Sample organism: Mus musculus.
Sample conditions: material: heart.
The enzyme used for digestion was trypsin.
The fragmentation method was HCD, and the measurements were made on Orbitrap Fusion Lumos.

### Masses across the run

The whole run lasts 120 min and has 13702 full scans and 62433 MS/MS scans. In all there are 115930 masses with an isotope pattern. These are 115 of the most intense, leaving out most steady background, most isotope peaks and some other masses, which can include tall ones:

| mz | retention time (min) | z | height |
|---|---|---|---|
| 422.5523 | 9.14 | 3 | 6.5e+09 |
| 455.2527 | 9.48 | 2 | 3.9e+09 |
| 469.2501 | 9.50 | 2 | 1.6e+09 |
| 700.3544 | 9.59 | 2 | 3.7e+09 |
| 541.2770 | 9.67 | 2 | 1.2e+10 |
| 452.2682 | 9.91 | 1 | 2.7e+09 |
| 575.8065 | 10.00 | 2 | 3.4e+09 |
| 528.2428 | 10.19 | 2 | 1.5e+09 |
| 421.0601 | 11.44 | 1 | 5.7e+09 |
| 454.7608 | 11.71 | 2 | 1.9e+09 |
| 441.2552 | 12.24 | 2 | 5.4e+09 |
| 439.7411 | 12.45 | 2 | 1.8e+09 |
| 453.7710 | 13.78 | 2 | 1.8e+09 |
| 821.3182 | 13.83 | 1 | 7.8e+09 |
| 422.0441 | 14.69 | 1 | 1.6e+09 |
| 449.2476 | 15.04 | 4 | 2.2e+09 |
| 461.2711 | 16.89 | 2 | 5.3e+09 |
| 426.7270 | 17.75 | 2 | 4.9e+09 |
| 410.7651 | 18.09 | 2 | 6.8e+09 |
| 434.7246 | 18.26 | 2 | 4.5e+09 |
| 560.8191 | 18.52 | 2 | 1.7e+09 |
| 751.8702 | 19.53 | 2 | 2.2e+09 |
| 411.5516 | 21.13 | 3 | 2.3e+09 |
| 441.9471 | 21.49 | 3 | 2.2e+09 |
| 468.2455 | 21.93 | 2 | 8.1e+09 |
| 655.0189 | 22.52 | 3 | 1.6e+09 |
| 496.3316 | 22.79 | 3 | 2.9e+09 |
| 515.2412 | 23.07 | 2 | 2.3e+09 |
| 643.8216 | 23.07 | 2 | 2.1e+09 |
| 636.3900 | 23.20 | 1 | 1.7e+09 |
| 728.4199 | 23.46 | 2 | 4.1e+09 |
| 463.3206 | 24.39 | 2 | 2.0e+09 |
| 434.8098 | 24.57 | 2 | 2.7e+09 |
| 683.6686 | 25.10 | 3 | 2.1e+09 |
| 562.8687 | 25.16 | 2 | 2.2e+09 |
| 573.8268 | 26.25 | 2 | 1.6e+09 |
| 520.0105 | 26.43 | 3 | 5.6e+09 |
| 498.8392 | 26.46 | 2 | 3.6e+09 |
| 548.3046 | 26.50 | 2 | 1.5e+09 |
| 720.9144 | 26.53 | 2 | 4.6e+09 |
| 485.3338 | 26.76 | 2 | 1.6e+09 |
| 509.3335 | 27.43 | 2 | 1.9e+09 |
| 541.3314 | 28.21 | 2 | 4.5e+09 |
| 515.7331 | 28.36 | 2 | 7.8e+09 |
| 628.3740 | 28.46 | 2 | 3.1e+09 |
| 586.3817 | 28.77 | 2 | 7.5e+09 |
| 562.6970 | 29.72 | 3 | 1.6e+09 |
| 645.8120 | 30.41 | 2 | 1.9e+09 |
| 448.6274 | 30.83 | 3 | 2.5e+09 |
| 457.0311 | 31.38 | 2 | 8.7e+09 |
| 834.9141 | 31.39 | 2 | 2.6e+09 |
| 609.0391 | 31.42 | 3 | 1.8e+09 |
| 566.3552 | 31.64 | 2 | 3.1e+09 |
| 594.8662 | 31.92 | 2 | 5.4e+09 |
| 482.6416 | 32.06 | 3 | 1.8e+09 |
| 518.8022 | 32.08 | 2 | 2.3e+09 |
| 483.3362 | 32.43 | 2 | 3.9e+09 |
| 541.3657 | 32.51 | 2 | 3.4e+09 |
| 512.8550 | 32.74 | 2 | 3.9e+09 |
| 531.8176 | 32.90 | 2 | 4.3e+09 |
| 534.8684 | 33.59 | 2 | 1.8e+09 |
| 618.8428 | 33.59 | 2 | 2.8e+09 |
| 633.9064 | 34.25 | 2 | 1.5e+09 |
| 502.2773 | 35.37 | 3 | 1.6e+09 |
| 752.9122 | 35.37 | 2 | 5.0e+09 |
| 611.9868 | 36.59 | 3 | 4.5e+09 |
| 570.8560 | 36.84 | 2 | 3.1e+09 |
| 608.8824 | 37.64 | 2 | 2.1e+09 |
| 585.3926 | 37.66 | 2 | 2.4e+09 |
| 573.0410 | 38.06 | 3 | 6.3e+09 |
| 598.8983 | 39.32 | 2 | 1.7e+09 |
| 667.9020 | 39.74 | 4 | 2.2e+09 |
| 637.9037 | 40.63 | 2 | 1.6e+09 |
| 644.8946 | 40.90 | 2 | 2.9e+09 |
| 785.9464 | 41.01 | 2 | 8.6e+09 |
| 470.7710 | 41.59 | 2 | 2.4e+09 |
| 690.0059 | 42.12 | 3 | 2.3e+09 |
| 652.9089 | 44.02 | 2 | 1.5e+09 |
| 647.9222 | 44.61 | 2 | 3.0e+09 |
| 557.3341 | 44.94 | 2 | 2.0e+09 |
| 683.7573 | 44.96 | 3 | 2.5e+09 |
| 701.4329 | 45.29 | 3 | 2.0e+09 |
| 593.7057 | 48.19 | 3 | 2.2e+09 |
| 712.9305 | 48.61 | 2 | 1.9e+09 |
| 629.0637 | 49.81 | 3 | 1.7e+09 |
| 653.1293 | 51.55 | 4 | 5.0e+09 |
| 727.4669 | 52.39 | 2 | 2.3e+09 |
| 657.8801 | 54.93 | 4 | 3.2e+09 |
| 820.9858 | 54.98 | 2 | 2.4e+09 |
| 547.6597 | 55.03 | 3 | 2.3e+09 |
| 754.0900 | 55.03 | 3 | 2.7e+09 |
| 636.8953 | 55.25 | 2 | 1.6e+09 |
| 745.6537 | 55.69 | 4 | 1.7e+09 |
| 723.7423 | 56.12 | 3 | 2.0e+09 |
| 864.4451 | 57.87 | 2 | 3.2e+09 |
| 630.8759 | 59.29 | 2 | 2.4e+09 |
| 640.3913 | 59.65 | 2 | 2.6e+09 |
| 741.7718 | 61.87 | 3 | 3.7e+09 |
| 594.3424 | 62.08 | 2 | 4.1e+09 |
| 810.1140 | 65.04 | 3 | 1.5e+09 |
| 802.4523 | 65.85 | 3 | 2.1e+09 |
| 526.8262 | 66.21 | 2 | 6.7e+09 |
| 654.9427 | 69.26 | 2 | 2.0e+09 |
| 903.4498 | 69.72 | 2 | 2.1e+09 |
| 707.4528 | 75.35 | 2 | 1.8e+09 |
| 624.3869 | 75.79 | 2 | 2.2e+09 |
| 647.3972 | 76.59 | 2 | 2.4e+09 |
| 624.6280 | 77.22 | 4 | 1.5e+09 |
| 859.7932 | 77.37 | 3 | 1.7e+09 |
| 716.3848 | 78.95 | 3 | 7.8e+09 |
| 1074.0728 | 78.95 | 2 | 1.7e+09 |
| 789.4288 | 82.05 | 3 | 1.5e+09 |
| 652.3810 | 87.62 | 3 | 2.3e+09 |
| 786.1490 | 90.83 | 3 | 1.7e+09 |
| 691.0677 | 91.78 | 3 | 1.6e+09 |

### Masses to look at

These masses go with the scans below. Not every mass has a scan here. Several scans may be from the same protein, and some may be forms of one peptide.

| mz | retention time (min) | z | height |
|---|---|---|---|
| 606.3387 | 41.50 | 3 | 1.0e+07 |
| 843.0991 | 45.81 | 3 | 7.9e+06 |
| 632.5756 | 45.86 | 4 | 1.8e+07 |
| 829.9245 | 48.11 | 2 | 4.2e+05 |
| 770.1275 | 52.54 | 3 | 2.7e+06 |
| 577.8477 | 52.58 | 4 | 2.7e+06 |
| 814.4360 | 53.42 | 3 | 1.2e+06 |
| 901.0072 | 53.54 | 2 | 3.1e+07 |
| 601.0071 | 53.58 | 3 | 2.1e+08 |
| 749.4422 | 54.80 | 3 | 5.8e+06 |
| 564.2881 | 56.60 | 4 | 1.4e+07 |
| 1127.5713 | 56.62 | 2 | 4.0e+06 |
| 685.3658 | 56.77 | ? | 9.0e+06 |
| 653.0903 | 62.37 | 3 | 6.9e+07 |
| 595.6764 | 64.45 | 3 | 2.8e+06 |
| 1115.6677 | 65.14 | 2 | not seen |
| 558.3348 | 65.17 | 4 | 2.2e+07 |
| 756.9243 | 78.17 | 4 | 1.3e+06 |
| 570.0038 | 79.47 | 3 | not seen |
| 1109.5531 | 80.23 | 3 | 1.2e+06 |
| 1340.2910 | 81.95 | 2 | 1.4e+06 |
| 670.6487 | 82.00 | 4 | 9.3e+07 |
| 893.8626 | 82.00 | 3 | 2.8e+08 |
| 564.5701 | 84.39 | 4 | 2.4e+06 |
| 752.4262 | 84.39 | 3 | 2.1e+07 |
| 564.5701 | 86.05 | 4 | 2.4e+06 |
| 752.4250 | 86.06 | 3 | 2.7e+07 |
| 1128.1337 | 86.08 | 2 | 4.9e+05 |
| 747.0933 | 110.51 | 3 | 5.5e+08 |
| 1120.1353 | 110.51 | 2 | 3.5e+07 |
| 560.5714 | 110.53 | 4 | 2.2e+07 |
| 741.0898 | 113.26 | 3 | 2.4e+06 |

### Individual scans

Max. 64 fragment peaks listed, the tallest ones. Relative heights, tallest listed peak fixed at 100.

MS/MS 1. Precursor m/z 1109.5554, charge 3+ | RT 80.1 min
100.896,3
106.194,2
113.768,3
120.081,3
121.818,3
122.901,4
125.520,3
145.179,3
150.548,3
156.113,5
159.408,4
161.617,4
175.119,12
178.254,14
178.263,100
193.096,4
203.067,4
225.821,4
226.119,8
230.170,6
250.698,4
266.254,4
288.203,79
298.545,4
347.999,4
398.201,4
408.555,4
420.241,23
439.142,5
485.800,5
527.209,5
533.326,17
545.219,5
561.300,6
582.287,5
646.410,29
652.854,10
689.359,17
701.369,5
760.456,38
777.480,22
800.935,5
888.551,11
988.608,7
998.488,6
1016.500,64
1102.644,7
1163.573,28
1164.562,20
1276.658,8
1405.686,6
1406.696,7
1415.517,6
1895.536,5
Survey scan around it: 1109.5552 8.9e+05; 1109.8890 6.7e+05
What it could be:
  DLLNK[+304.2071]VDSDNLC[+57.0215]TEEIFPTEGAGTDLR | strong, 90%
What each peak is:
120.08 Imm-F
175.12 y1
203.07 int DS
288.20 y2
485.80 b6-NH3++
561.30 y5
582.29 y11++
652.85 b9++
689.36 y7
701.37 b10-NH3++
888.55 b5
998.49 y10-H2O
1016.50 y10
1102.64 b7
1163.57 y11
1276.66 y12
1405.69 y13
1406.70 y13 13C

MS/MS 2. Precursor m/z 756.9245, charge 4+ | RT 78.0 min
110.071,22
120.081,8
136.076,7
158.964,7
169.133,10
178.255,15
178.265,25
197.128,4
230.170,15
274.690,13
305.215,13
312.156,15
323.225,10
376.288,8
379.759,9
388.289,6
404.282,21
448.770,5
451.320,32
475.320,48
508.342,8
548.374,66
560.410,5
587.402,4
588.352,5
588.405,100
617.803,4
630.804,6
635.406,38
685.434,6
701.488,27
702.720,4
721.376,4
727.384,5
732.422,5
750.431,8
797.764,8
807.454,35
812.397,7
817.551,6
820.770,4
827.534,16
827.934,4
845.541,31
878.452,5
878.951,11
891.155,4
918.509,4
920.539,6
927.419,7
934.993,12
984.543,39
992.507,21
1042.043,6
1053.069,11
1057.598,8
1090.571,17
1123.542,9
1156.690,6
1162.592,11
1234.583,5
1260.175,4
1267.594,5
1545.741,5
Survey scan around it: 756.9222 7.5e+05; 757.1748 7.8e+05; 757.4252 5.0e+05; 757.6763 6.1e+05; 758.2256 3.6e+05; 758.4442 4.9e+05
What it could be:
  [+304.2071]-VALIGSPVDLTYRYDHLGDSPK[+304.2071] | very strong, 99%
What each peak is:
110.07 Imm-H
136.08 Imm-Y
169.13 int PV-CO
197.13 int PV
274.69 y2++
305.22 tag ion
312.16 int PVD
376.29 a1
404.28 b1
451.32 y1
475.32 b2
548.37 y2
560.41 a3
588.41 b3
635.41 y3
701.49 b4
727.38 y16+++
732.42 y4-H2O
750.43 y4
807.45 y5
817.55 a6
827.53 b6-H2O
827.93 y11++
845.54 b6
878.45 y12++
918.51 b14-NH3++
920.54 y6
934.99 y13++
984.54 b15++
992.51 y14++
1042.04 y15++
1053.07 b16++
1057.60 y7
1090.57 y16++
1156.69 b9
1162.59 y18++

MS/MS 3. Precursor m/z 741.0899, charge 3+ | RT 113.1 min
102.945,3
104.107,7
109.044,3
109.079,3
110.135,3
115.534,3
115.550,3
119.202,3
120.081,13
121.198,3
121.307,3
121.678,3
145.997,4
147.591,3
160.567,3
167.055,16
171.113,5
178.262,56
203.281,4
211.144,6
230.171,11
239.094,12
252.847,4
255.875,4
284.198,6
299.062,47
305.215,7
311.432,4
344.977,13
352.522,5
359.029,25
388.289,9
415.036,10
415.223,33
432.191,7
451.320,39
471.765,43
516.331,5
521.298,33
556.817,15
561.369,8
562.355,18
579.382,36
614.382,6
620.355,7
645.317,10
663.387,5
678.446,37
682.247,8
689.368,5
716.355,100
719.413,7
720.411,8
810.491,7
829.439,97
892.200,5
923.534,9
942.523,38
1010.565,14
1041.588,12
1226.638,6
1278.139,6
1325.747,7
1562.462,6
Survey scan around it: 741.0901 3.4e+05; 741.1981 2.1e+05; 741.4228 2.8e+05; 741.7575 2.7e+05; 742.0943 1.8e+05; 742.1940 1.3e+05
What it could be:
  [+304.2071]-D[-18.0106]DGAAILVAVSNMVQK[+304.2071] | weak, 45%
  [+304.2071]-DD[-18.0106]GAAILVAVSNMVQK[+304.2071] | weak, 45%
What each peak is (first sequence):
171.11 int VA
284.20 int LVA
305.22 tag ion
432.19 int VSNM
451.32 y1
561.37 y2-H2O
562.36 y2-NH3
579.38 y2
645.32 b4
678.45 y3
716.36 b5
829.44 b6
923.53 y5
942.52 b7
1010.57 y6
1041.59 b8

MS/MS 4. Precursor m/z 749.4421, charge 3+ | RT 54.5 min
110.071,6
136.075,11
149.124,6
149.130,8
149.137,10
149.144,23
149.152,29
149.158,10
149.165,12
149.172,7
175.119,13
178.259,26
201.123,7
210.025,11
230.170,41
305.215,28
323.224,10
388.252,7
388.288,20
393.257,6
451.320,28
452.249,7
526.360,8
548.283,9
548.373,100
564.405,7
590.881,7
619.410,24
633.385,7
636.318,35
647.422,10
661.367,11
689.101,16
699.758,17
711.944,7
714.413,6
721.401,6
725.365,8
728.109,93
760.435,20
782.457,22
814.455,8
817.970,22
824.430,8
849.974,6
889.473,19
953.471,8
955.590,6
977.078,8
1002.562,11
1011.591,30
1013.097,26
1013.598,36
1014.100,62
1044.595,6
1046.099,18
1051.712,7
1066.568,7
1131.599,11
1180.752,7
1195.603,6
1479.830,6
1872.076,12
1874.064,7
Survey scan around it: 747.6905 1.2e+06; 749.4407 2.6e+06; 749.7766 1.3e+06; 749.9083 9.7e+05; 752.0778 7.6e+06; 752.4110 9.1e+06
What it could be:
  [+304.2071]-M[+15.9949]C[+57.0215]LVEIEK[+304.2071]APK[+304.2071] | very strong, 99%
What each peak is:
305.22 tag ion
451.32 y1
452.25 b1
526.36 y4++
548.28 b2-CH4SO
548.37 y2
590.88 y5++
619.41 y3
633.39 int EK[+304.2071]A
647.42 y6++
661.37 b3-CH4SO
711.94 y7++
725.37 b3
728.11 prec-CH4SO+++
760.44 b4-CH4SO
814.46 b8++
824.43 b4
849.97 b9++
889.47 b5-CH4SO
953.47 b5
1002.56 b6-CH4SO
1051.71 y4
1066.57 b6
1131.60 b7-CH4SO
1180.75 y5
1195.60 b7

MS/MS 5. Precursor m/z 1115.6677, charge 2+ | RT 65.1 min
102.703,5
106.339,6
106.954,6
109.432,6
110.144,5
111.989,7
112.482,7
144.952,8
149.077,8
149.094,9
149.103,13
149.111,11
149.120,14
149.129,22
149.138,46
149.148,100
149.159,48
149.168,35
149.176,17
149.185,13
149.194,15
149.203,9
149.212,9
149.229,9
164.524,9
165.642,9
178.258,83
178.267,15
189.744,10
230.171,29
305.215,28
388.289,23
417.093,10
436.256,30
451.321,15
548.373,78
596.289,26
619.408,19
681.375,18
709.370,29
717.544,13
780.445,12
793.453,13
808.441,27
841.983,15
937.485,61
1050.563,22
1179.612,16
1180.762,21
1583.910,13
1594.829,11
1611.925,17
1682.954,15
Compared with scan 4, this peptide measures about 15.98 Da lighter. Shared peaks include that scan's y1, y2, y3 and y5. Moved by the same mass: scan 4's b1 to 436.26, b3 to 709.37, b4 to 808.44, b5 to 937.49, b6 to 1050.56.
What it could be:
  [+304.2071]-MC[+57.0215]LVEIEK[+304.2071]APK[+304.2071] | very strong, 99%
What each peak is:
305.22 tag ion
436.26 b1
451.32 y1
548.37 y2
596.29 b2
619.41 y3
681.38 a3
709.37 b3
780.45 a4
808.44 b4
841.98 b9++
937.49 b5
1050.56 b6
1179.61 b7
1180.76 y5
1583.91 a8
1611.93 b8
1682.95 b9

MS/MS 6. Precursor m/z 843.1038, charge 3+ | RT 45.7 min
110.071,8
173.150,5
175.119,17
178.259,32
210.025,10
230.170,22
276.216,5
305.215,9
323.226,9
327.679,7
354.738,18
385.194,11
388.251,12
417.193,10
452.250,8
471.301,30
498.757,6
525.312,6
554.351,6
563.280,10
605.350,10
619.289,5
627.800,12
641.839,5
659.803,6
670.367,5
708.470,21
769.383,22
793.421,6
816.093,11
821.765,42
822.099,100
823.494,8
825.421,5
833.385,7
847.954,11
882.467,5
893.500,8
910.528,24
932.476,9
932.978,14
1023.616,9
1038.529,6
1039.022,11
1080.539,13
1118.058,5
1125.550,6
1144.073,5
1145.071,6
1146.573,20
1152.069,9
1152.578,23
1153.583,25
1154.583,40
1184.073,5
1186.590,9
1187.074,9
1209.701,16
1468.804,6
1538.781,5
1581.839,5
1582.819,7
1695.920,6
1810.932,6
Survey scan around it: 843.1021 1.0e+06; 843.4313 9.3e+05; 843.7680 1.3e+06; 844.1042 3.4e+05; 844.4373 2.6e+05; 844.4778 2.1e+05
What it could be:
  [+304.2071]-M[+15.9949]HEDINEEWISDK[+304.2071]TR | strong, 90%
What each peak is:
110.07 Imm-H
175.12 y1
305.22 tag ion
354.74 y3++
417.19 b4++
452.25 b1
525.31 b2-CH4SO
605.35 y7++
659.80 b8++
708.47 y3
769.38 b4-CH4SO
821.77 prec-CH4SO+++
822.10 prec-CH4SO+++ 13C
823.49 y4
833.39 b4
847.95 y11++
882.47 b5-CH4SO
893.50 y5-NH3
910.53 y5
1023.62 y6
1038.53 y14++
1118.06 b13-NH3++
1125.55 b7-CH4SO
1209.70 y7
1581.84 y10

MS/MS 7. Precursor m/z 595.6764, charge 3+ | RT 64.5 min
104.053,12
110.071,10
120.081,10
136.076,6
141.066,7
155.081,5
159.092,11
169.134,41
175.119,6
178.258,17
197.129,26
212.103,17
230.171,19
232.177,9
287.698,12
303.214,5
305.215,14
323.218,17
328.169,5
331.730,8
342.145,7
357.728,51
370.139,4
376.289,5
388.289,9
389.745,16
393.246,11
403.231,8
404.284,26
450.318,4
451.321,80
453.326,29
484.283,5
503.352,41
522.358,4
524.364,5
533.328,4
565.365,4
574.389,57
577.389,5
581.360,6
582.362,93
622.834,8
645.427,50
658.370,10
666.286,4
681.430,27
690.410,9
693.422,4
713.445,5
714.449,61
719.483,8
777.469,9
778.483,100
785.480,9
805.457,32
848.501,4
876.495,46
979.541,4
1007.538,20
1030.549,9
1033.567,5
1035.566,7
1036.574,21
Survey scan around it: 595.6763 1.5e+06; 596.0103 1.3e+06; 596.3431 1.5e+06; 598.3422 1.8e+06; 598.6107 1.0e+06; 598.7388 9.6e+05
What it could be:
  [+304.2071]-VVAAC[+57.0215]AMPVMK[+304.2071] | very strong, 99%
What each peak is:
104.05 Imm-M
169.13 int PV-CO
197.13 int PV
305.22 tag ion
328.17 int MPV
376.29 a1
389.75 y4++
404.28 b1
451.32 y1
503.35 b2
574.39 b3
582.36 y2
645.43 b4
681.43 y3
778.48 y4
805.46 b5
848.50 a6
876.50 b6
979.54 a7
1007.54 b7

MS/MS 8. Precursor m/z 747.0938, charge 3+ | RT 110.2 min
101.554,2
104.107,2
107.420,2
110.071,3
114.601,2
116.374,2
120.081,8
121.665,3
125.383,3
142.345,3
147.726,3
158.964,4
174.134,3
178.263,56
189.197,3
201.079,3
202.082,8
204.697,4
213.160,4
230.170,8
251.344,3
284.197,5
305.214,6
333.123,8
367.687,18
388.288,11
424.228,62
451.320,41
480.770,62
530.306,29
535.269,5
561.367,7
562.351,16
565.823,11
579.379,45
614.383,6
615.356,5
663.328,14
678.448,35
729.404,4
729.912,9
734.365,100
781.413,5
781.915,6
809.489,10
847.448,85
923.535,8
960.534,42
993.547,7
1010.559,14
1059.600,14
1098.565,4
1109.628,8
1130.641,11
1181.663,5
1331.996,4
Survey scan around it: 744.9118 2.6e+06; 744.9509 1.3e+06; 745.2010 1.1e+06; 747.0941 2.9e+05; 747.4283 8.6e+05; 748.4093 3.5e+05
What it could be:
  [+304.2071]-DDGAAILVAVSNMVQK[+304.2071] | very strong, 99%
What each peak is:
202.08 int SN
213.16 int LV
284.20 int LVA
305.21 tag ion
333.12 int SNM
451.32 y1
535.27 b2
561.37 y2-H2O
562.35 y2-NH3
579.38 y2
663.33 b4
678.45 y3
734.37 b5
809.49 y4
847.45 b6
923.54 y5
960.53 b7
1010.56 y6
1059.60 b8
1109.63 y7
1130.64 b9

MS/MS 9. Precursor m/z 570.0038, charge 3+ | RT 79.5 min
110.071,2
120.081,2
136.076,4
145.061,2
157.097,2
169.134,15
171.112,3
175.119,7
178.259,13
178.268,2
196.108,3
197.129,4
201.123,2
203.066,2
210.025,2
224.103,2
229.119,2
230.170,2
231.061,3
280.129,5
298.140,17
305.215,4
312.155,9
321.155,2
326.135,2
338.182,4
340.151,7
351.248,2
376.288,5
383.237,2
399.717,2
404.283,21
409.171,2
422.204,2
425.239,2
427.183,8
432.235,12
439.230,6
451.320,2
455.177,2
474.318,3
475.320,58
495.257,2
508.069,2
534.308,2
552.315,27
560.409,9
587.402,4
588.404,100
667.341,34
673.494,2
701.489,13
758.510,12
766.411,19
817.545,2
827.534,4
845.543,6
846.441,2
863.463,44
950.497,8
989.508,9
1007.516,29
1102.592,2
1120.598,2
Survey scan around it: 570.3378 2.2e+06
Against scan 2, this peptide measures about 1316.68 Da lighter. Recurring here: scan 2's b1, b2, b3, b4 and b6. Shifted by that mass, divided by the ion's charge: scan 2's y16++ to 432.24 (y7++ here).
What it could be:
  [+304.2071]-VALIGSPVDLTYR | very strong, 99%
What each peak is:
136.08 Imm-Y
145.06 int GS
169.13 int PV-CO
171.11 int IG
175.12 y1
197.13 int PV
201.12 int DL-CO
229.12 int DL
305.22 tag ion
312.16 int PVD
321.16 y2-NH3
338.18 y2
376.29 a1
404.28 b1
422.20 y3-NH3
425.24 int PVDL
432.24 y7++
439.23 y3
475.32 b2
495.26 y9-H2O++
534.31 y4-H2O
552.32 y4
560.41 a3
588.40 b3
667.34 y5
673.49 a4
701.49 b4
758.51 b5
766.41 y6
817.55 a6
827.53 b6-H2O
845.54 b6
846.44 y7-NH3
863.46 y7
950.50 y8
989.51 y9-H2O
1007.52 y9
1102.59 y10-H2O
1120.60 y10

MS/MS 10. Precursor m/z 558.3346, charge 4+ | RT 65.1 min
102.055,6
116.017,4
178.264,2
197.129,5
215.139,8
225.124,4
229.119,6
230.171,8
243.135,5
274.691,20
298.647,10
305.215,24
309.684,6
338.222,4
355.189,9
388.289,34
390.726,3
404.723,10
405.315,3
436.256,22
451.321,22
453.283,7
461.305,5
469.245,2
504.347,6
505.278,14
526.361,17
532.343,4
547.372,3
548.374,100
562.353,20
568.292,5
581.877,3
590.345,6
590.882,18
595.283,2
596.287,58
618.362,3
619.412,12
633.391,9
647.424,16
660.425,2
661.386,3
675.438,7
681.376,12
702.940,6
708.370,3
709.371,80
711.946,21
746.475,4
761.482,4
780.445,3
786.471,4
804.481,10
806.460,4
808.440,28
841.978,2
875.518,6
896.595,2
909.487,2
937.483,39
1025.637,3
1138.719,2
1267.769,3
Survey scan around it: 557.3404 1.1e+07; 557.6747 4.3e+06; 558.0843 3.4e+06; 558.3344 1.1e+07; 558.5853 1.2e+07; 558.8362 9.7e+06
Same neutral mass as scan 5, at another charge and at about the same time. Shared peaks include that scan's b2, b3, b4, b5, b9++, y1, y2 and y3.
What it could be:
  [+304.2071]-MC[+57.0215]LVEIEK[+304.2071]APK[+304.2071] | very strong, 99%
What each peak is:
102.06 Imm-E
215.14 int EI-CO
225.12 int EI-H2O
229.12 int VE
243.14 int EI
274.69 y2++
305.22 tag ion
436.26 b1
451.32 y1
504.35 int K[+304.2071]A
526.36 y4++
548.37 y2
562.35 int EK[+304.2071]
568.29 a2
581.88 y5-H2O++
590.88 y5++
596.29 b2
619.41 y3
633.39 int EK[+304.2071]A
647.42 y6++
675.44 int IEK[+304.2071]
681.38 a3
702.94 y7-H2O++
709.37 b3
711.95 y7++
746.48 int IEK[+304.2071]A
761.48 y8++
780.45 a4
804.48 int EIEK[+304.2071]
806.46 b8++
808.44 b4
841.98 b9++
909.49 a5
937.48 b5

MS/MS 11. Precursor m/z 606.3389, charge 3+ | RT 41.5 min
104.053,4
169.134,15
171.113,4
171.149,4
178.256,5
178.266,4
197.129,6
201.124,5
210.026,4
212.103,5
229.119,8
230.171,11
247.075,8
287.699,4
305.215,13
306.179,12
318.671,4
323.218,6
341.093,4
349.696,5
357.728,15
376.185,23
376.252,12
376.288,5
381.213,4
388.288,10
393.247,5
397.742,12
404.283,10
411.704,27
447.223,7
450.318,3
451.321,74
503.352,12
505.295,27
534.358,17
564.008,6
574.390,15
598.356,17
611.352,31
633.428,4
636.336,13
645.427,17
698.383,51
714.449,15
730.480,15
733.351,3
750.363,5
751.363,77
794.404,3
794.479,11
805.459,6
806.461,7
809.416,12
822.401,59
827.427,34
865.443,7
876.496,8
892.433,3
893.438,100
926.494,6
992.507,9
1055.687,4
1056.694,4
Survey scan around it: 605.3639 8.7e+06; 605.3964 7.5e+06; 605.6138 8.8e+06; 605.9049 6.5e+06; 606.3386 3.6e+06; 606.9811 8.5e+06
Compared with scan 7, the neutral mass is about 31.99 Da heavier. Recurring here: scan 7's b1, b2, b3, b4, b5, b6 and y1.
What it could be:
  [+304.2071]-VVAAC[+57.0215]AM[+15.9949]PVM[+15.9949]K[+304.2071] | very strong, 99%
What each peak is:
104.05 Imm-M
305.22 tag ion
376.29 a1
397.74 y4++
404.28 b1
451.32 y1
503.35 b2
534.36 y2-CH4SO
574.39 b3
598.36 y2
633.43 y3-CH4SO
645.43 b4
730.48 y4-CH4SO
794.48 y4
805.46 b5
876.50 b6
Likely also present: [+304.2071]-AEMDAAVESC[+57.0215]K[+304.2071] (3+, m/z 606.98): b2 505.30, y2 611.35, b3 636.34, y3 698.38, b4 751.36, b5 822.40, y4 827.43, b6 893.44, y5 926.49, b7 992.51

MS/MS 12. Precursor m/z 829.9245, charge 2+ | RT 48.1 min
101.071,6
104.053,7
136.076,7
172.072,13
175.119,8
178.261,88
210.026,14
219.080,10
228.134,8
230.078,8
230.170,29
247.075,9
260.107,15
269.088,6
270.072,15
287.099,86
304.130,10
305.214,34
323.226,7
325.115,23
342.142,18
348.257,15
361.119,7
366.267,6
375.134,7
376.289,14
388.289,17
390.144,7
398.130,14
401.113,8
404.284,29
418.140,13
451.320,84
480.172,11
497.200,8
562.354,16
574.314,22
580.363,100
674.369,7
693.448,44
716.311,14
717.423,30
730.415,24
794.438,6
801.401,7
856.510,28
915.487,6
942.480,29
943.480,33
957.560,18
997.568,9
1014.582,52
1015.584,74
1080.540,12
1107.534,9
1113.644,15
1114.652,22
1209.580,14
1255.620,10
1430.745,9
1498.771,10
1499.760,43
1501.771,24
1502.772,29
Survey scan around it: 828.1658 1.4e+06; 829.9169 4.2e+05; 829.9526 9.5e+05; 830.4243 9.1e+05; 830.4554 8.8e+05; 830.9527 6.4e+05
What it could be:
  GNDMQVGTYIEK[+304.2071] | very strong, 99%
What each peak is:
101.07 Imm-Q
104.05 Imm-M
136.08 Imm-Y
172.07 b2
269.09 b3-H2O
270.07 b3-NH3
287.10 b3
305.21 tag ion
361.12 int NDM
375.13 int DMQ
390.14 a4
401.11 b4-NH3
418.14 b4
451.32 y1
562.35 y2-H2O
580.36 y2
693.45 y3
856.51 y4
957.56 y5
1014.58 y6
1113.64 y7

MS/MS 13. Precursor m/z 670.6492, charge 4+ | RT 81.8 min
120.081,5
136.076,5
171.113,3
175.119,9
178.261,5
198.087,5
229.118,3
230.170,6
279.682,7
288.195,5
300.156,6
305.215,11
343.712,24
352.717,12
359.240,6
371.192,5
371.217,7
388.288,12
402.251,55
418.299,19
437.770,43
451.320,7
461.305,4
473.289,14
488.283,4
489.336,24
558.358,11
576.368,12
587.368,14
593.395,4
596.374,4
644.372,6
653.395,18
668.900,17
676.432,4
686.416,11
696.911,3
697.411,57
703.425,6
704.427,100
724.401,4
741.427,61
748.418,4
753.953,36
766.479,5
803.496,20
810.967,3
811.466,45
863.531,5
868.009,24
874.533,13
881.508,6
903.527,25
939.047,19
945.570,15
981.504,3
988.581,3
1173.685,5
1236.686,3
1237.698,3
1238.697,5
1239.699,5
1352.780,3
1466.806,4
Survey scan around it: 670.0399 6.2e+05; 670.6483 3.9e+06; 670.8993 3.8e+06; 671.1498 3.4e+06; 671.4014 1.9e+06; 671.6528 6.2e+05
What it could be:
  [+304.2071]-IASQVAALDLGYK[+304.2071]PGVEAIR | very strong, 99%
What each peak is:
136.08 Imm-Y
171.11 int VA
175.12 y1
229.12 int LD
300.16 int ALD
305.22 tag ion
359.24 y3
371.19 int AALD
371.22 y7++
418.30 b1
488.28 y4
489.34 b2
558.36 b3-H2O
576.37 b3
587.37 y8++
596.37 int YK[+304.2071]
644.37 y6
653.40 int GYK[+304.2071]
668.90 y9++
676.43 a4
686.42 b4-H2O
697.41 y10++
704.43 b4
724.40 y7-NH3
741.43 y7
753.95 y11++
766.48 int LGYK[+304.2071]
803.50 b5
811.47 y12++
868.01 y13++
874.53 b6
903.53 y14++
939.05 y15++
945.57 b7
988.58 y16++
1173.69 b9

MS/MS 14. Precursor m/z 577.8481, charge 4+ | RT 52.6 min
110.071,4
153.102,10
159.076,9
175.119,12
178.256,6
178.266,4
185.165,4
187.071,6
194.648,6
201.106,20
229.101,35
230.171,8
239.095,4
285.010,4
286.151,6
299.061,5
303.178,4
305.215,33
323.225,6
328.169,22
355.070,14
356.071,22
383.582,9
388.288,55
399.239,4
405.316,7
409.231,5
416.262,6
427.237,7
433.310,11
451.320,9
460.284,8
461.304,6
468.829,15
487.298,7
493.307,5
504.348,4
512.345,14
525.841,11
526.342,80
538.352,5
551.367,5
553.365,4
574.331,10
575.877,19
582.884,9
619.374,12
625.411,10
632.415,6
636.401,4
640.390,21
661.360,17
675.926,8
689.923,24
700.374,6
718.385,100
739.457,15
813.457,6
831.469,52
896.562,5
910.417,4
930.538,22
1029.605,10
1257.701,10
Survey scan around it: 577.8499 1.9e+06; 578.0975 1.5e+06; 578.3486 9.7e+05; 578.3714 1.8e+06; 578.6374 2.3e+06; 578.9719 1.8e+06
What it could be:
  DAK[+304.2071]K[+304.2071]PMVVLGSSALQR | very strong, 99%
What each peak is:
159.08 a2
175.12 y1
187.07 b2
201.11 int PM-CO
229.10 int PM
286.15 y2-NH3
303.18 y2
305.22 tag ion
328.17 int PMV
383.58 b5+++
399.24 y3-NH3
416.26 y3
427.24 int PMVV
460.28 b7+++
487.30 y4
493.31 b8+++
504.35 int AK[+304.2071]
526.34 b4++
574.33 y5
619.37 b3
640.39 b6++
661.36 y6
689.92 b7++
700.37 y7-H2O
718.39 y7
739.46 b8++
813.46 y8-H2O
831.47 y8
930.54 y9
1029.61 y10
1257.70 y12

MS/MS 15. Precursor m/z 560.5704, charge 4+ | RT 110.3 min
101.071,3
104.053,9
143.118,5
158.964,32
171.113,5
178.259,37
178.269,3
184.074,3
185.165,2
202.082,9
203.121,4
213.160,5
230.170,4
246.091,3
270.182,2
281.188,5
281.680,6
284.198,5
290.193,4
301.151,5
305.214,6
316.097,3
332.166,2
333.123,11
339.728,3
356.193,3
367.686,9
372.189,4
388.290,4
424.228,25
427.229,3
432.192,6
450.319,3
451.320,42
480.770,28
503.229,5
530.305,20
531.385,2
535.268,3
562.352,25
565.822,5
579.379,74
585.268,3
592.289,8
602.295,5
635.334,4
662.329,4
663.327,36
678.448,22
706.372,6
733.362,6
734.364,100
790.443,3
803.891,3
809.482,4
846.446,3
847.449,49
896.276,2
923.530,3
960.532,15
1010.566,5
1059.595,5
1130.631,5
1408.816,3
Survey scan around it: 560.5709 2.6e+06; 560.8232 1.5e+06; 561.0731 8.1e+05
The same neutral mass as scan 8, in a different charge state and at about the same time. Recurring here: scan 8's b8, b9, y1, y2, y3, y4, y5 and y6.
What it could be:
  [+304.2071]-DDGAAILVAVSNMVQK[+304.2071] | very strong, 99%
What each peak is:
101.07 Imm-Q
104.05 Imm-M
143.12 int VA-CO
171.11 int VA
184.07 int SN-H2O
185.17 int LV-CO
202.08 int SN
213.16 int LV
246.09 int NM
270.18 int VAV
281.68 y2-NH3++
284.20 int LVA
290.19 y2++
301.15 int VSN
305.21 tag ion
333.12 int SNM
339.73 y3++
372.19 int AVSN
432.19 int VSNM
451.32 y1
535.27 b2
562.35 y2-NH3
579.38 y2
592.29 b3
635.33 a4
663.33 b4
678.45 y3
706.37 a5
734.36 b5
809.48 y4
847.45 b6
923.53 y5
960.53 b7
1010.57 y6
1059.60 b8
1130.63 b9

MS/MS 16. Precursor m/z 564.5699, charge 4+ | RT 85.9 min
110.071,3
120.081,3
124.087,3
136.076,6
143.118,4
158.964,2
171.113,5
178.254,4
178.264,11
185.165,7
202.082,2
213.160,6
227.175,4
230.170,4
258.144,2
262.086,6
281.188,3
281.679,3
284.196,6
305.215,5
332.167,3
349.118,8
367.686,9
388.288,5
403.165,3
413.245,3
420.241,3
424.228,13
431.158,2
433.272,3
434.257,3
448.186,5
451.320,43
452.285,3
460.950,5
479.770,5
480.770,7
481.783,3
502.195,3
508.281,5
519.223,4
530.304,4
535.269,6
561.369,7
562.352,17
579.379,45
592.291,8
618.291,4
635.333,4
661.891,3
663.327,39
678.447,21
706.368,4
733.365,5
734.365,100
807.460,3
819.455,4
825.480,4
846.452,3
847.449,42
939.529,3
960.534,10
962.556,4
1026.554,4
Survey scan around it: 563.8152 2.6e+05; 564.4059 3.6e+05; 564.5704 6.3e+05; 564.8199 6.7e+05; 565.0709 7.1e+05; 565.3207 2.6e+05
Compared with scan 8, the neutral mass is about 15.99 Da heavier. Shared peaks include scan 8's b2, b4, b5, b6, b7, y1, y2 and y3. Moved by the same mass: scan 8's y4 to 825.48, y5 to 939.53, y6 to 1026.55.
What it could be:
  [+304.2071]-DDGAAILVAVSNM[+15.9949]VQK[+304.2071] | very strong, 99%
What each peak is:
143.12 int VA-CO
171.11 int VA
185.17 int LV-CO
202.08 int SN
213.16 int LV
227.18 int IL
258.14 int AVS
262.09 int NM[+15.9949]
281.68 y2-NH3++
284.20 int LVA
305.22 tag ion
349.12 int SNM[+15.9949]
413.25 y4++
420.24 b1
448.19 int VSNM[+15.9949]
451.32 y1
535.27 b2
561.37 y2-H2O
562.35 y2-NH3
579.38 y2
592.29 b3
635.33 a4
663.33 b4
678.45 y3
706.37 a5
734.37 b5
819.46 a6
825.48 y4
847.45 b6
939.53 y5
960.53 b7
962.56 y6-CH4SO
1026.55 y6

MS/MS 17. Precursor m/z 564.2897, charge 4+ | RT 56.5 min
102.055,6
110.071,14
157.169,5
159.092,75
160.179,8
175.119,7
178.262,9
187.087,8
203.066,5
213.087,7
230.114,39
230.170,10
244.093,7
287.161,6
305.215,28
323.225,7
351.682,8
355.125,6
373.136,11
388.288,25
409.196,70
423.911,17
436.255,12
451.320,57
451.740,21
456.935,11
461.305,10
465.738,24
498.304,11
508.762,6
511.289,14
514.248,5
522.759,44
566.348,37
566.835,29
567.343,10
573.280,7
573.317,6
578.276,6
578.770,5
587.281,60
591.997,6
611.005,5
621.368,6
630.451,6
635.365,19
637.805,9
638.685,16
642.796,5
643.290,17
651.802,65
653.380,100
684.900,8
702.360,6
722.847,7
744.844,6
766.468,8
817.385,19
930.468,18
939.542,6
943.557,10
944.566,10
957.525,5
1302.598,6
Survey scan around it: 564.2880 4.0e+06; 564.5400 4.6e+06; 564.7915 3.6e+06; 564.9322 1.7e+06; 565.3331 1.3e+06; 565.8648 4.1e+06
What it could be:
  [+304.2071]-MHEDINEEWISDK[+304.2071] | very strong, 99%
What each peak is:
102.06 Imm-E
110.07 Imm-H
159.09 Imm-W
203.07 int SD
244.09 int NE
287.16 b2++
305.22 tag ion
351.68 b3++
355.13 int NEE-H2O
373.14 int NEE
409.20 b4++
436.26 b1
451.32 y1
465.74 b5++
514.25 b6-NH3++
522.76 b6++
566.35 y2
573.32 b2
578.28 b7-H2O++
578.77 b7-NH3++
587.28 b7++
635.37 y3-H2O
642.80 b8-H2O++
643.29 b8-NH3++
651.80 b8++
653.38 y3
702.36 b3
744.84 b9++
766.47 y4
817.39 b4
930.47 b5
1302.60 b8

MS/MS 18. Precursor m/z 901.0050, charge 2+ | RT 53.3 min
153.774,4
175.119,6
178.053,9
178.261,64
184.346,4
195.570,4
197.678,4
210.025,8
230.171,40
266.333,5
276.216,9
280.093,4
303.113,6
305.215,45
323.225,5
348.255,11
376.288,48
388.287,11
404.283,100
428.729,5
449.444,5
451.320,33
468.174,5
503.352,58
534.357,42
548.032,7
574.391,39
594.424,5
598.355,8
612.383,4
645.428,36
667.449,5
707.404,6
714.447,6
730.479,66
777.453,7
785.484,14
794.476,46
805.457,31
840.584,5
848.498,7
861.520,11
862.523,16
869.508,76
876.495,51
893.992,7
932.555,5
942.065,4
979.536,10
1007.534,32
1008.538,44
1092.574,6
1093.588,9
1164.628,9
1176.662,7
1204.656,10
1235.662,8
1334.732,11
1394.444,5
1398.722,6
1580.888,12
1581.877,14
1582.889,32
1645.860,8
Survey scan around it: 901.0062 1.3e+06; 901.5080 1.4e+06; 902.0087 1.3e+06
Compared with scan 11, the neutral mass is about 16.00 Da lighter. Shared peaks include scan 11's b2, b3, b4, b5, b6, y1, y2 and y4.
What it could be:
  [+304.2071]-VVAAC[+57.0215]AMPVM[+15.9949]K[+304.2071] | very strong, 99%
What each peak is:
303.11 int AAC[+57.0215]
305.22 tag ion
376.29 a1
404.28 b1
451.32 y1
503.35 b2
534.36 y2-CH4SO
574.39 b3
598.36 y2
645.43 b4
730.48 y4-CH4SO
777.45 y4-NH3
794.48 y4
805.46 b5
848.50 a6
861.52 y5-CH4SO
876.50 b6
932.56 y6-CH4SO
979.54 y6-NH3
1007.53 b7

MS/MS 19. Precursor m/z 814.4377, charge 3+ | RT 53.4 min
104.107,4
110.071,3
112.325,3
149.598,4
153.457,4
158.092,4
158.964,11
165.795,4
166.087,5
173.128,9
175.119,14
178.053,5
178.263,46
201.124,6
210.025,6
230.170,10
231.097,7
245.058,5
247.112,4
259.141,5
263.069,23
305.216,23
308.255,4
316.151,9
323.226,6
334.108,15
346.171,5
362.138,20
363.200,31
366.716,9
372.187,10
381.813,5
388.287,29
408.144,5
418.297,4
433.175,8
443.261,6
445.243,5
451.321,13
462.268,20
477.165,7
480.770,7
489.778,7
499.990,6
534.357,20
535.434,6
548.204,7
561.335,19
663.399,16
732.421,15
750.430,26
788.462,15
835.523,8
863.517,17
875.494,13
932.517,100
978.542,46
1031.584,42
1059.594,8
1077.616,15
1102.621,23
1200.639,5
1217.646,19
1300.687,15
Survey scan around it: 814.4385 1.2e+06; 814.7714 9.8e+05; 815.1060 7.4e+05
What it could be:
  K[+304.2071]TESIDVM[+15.9949]DAVGSNIVVSTR | strong, 95%
What each peak is:
158.09 y1-NH3
173.13 int SI-CO
175.12 y1
201.12 int SI
231.10 int TE
247.11 int VM[+15.9949]
259.14 y2-NH3
263.07 int M[+15.9949]D
305.22 tag ion
316.15 int SID
334.11 int M[+15.9949]DA
346.17 y3-NH3
362.14 int DVM[+15.9949]
363.20 y3
366.72 b4-H2O++
372.19 int GSNI
433.18 int VM[+15.9949]DA
445.24 y4-NH3
462.27 y4
477.17 int DVM[+15.9949]D
480.77 b6-H2O++
489.78 b6++
534.36 b2
561.34 y5
663.40 b3
732.42 b4-H2O
750.43 b4
788.46 y7
835.52 a5
863.52 b5
875.49 y8
932.52 y9
978.54 b6
1031.58 y10
1059.59 b7-H2O
1077.62 b7
1102.62 y11
1217.65 y12
1300.69 y13-CH4SO

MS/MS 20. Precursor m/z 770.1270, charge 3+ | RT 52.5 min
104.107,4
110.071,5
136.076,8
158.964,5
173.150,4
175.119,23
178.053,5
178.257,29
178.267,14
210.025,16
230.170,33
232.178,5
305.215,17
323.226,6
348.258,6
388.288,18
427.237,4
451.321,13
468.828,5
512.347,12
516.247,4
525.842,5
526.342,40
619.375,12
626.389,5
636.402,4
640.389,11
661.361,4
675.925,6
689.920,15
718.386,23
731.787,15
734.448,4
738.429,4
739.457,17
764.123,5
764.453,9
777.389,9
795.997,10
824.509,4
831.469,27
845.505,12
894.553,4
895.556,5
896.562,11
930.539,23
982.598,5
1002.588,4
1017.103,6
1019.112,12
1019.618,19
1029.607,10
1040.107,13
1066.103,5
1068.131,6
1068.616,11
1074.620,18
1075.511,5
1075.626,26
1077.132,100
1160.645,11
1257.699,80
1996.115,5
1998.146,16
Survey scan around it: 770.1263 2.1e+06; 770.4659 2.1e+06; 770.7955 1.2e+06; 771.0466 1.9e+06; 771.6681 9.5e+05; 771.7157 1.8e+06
Same neutral mass as scan 14, in a different charge state and at about the same time. Recurring here: that scan's b8++, y1, y6, y7, y8, y9, y10 and y12.
What it could be:
  DAK[+304.2071]K[+304.2071]PMVVLGSSALQR | very strong, 99%
What each peak is:
175.12 y1
305.22 tag ion
427.24 int PMVV
526.34 b4++
619.38 b3
640.39 b6++
661.36 y6
689.92 b7++
718.39 y7
731.79 y15+++
739.46 b8++
764.12 prec-H2O+++
764.45 prec-NH3+++
796.00 b9++
824.51 b10++
831.47 y8
845.51 y13++
930.54 y9
1029.61 y10
1160.65 y11
1257.70 y12

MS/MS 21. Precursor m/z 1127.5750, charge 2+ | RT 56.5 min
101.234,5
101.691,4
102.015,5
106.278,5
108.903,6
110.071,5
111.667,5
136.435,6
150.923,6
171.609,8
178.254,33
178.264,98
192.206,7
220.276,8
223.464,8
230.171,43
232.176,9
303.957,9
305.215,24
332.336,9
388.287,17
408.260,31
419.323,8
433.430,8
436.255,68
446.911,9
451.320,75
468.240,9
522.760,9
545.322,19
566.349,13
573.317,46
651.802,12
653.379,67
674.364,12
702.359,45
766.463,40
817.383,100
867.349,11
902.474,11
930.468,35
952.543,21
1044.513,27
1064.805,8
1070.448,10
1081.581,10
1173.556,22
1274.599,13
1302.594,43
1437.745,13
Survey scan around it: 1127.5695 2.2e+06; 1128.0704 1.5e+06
Same neutral mass as scan 17, in a different charge state and at about the same time. Recurring here: that scan's b5, b6++, b8, b8++, y1, y2, y3 and y4.
What it could be:
  [+304.2071]-MHEDINEEWISDK[+304.2071] | very strong, 99%
What each peak is:
110.07 Imm-H
305.22 tag ion
408.26 a1
436.26 b1
451.32 y1
522.76 b6++
545.32 a2
566.35 y2
573.32 b2
651.80 b8++
653.38 y3
674.36 a3
702.36 b3
766.46 y4
817.38 b4
902.47 a5
930.47 b5
952.54 y5
1044.51 b6
1081.58 y6
1173.56 b7
1274.60 a8
1302.59 b8
1437.75 y9

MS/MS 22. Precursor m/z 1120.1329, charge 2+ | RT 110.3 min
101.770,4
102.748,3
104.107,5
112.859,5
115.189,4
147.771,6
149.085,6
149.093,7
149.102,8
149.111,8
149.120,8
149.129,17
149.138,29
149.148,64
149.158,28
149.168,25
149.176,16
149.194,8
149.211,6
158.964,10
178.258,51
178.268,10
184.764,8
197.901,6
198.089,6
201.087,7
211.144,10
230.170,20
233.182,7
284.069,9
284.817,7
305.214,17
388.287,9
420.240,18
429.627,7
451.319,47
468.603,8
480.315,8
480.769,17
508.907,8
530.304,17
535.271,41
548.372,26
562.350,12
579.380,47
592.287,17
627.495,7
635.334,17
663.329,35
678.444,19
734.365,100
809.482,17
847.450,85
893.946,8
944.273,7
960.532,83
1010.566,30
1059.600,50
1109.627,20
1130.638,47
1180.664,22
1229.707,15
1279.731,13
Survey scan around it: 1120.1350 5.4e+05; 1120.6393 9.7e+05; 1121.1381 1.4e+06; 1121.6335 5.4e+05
The same neutral mass as scan 15, at another charge and at about the same time. Shared peaks include scan 15's b7, b8, b9, y1, y2, y3, y4 and y6.
What it could be:
  [+304.2071]-DDGAAILVAVSNMVQK[+304.2071] | very strong, 99%
What each peak is:
305.21 tag ion
420.24 b1
451.32 y1
535.27 b2
562.35 y2-NH3
579.38 y2
592.29 b3
635.33 a4
663.33 b4
678.44 y3
734.37 b5
809.48 y4
847.45 b6
960.53 b7
1010.57 y6
1059.60 b8
1109.63 y7
1130.64 b9
1180.66 y8
1229.71 b10
1279.73 y9

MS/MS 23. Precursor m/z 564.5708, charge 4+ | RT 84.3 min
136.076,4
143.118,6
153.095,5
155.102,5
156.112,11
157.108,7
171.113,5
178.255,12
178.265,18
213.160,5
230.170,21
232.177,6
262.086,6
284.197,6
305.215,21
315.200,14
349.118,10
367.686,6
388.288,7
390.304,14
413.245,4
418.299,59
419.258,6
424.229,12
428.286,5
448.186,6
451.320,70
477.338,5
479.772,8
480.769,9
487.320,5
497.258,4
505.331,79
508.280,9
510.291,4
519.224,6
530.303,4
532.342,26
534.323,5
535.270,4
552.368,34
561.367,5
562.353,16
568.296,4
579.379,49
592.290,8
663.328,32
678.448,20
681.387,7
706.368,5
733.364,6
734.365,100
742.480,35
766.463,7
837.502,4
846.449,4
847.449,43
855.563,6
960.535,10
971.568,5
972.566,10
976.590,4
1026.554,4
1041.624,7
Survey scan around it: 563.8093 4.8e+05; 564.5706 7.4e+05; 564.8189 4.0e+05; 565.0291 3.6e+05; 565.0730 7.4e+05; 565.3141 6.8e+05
The same precursor as scan 16, but 2 min earlier. Shared peaks include that scan's b5, b6, b7, y1, y2, y3, y4++ and y6.
What it could be:
  [+304.2071]-DDGAAILVAVSNM[+15.9949]VQK[+304.2071] | very strong, 99%
What each peak is:
284.20 int LVA
305.22 tag ion
349.12 int SNM[+15.9949]
413.25 y4++
448.19 int VSNM[+15.9949]
451.32 y1
535.27 b2
561.37 y2-H2O
562.35 y2-NH3
579.38 y2
592.29 b3
663.33 b4
678.45 y3
706.37 a5
734.37 b5
847.45 b6
960.54 b7
1026.55 y6

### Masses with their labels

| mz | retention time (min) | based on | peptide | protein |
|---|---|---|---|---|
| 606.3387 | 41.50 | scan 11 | [+304.2071]-VVAAC[+57.0215]AM[+15.9949]PVM[+15.9949]K[+304.2071] | Ndufs1 |
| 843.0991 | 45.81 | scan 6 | [+304.2071]-M[+15.9949]HEDINEEWISDK[+304.2071]TR | Ndufs1 |
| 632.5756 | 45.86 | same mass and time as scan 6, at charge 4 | [+304.2071]-M[+15.9949]HEDINEEWISDK[+304.2071]TR | Ndufs1 |
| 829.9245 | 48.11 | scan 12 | GNDMQVGTYIEK[+304.2071] | Ndufs1 |
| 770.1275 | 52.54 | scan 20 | DAK[+304.2071]K[+304.2071]PMVVLGSSALQR | Ndufs1 |
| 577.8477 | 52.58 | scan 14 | DAK[+304.2071]K[+304.2071]PMVVLGSSALQR | Ndufs1 |
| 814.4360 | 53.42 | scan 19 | K[+304.2071]TESIDVM[+15.9949]DAVGSNIVVSTR | Ndufs1 |
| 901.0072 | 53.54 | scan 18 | [+304.2071]-VVAAC[+57.0215]AMPVM[+15.9949]K[+304.2071] | Ndufs1 |
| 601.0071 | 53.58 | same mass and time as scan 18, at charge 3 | [+304.2071]-VVAAC[+57.0215]AMPVM[+15.9949]K[+304.2071] | Ndufs1 |
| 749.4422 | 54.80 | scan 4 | [+304.2071]-M[+15.9949]C[+57.0215]LVEIEK[+304.2071]APK[+304.2071] | Ndufs1 |
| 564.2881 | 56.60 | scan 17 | [+304.2071]-MHEDINEEWISDK[+304.2071] | Ndufs1 |
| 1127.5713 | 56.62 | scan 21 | [+304.2071]-MHEDINEEWISDK[+304.2071] | Ndufs1 |
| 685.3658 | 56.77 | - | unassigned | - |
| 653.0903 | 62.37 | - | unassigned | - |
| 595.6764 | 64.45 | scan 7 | [+304.2071]-VVAAC[+57.0215]AMPVMK[+304.2071] | Ndufs1 |
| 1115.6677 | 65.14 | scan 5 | [+304.2071]-MC[+57.0215]LVEIEK[+304.2071]APK[+304.2071] | Ndufs1 |
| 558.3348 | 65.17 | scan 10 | [+304.2071]-MC[+57.0215]LVEIEK[+304.2071]APK[+304.2071] | Ndufs1 |
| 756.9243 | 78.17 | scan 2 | [+304.2071]-VALIGSPVDLTYRYDHLGDSPK[+304.2071] | Ndufs1 |
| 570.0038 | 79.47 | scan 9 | [+304.2071]-VALIGSPVDLTYR | Ndufs1 |
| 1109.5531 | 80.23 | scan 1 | DLLNK[+304.2071]VDSDNLC[+57.0215]TEEIFPTEGAGTDLR | Ndufs1 |
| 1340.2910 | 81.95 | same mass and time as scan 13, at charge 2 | [+304.2071]-IASQVAALDLGYK[+304.2071]PGVEAIR | Ndufs1 |
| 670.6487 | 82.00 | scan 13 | [+304.2071]-IASQVAALDLGYK[+304.2071]PGVEAIR | Ndufs1 |
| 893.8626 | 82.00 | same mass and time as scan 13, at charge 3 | [+304.2071]-IASQVAALDLGYK[+304.2071]PGVEAIR | Ndufs1 |
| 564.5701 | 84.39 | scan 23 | [+304.2071]-DDGAAILVAVSNM[+15.9949]VQK[+304.2071] | Ndufs1 |
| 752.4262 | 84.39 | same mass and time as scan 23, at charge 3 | [+304.2071]-DDGAAILVAVSNM[+15.9949]VQK[+304.2071] | Ndufs1 |
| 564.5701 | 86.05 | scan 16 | [+304.2071]-DDGAAILVAVSNM[+15.9949]VQK[+304.2071] | Ndufs1 |
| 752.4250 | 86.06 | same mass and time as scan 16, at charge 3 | [+304.2071]-DDGAAILVAVSNM[+15.9949]VQK[+304.2071] | Ndufs1 |
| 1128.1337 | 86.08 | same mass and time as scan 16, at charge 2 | [+304.2071]-DDGAAILVAVSNM[+15.9949]VQK[+304.2071] | Ndufs1 |
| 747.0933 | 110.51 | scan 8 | [+304.2071]-DDGAAILVAVSNMVQK[+304.2071] | Ndufs1 |
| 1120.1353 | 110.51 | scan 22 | [+304.2071]-DDGAAILVAVSNMVQK[+304.2071] | Ndufs1 |
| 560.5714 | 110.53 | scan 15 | [+304.2071]-DDGAAILVAVSNMVQK[+304.2071] | Ndufs1 |
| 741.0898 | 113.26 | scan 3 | [+304.2071]-D[-18.0106]DGAAILVAVSNMVQK[+304.2071] (site uncertain) | Ndufs1 |

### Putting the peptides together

- Scans 1, 2, 3, 4, 5, 6, 7, 8, 9, 10, 11, 12, 13, 14, 15, 16, 17, 18, 19, 20, 21, 22 and 23: 12 peptides of NADH-ubiquinone oxidoreductase 75 kDa subunit, mitochondrial (Ndufs1, Q91VD9). These scans cover residues 77-98, 201-212, 247-266, 277-291, 356-382, 429-450, 468-499 and 519-538 of its 727 residues.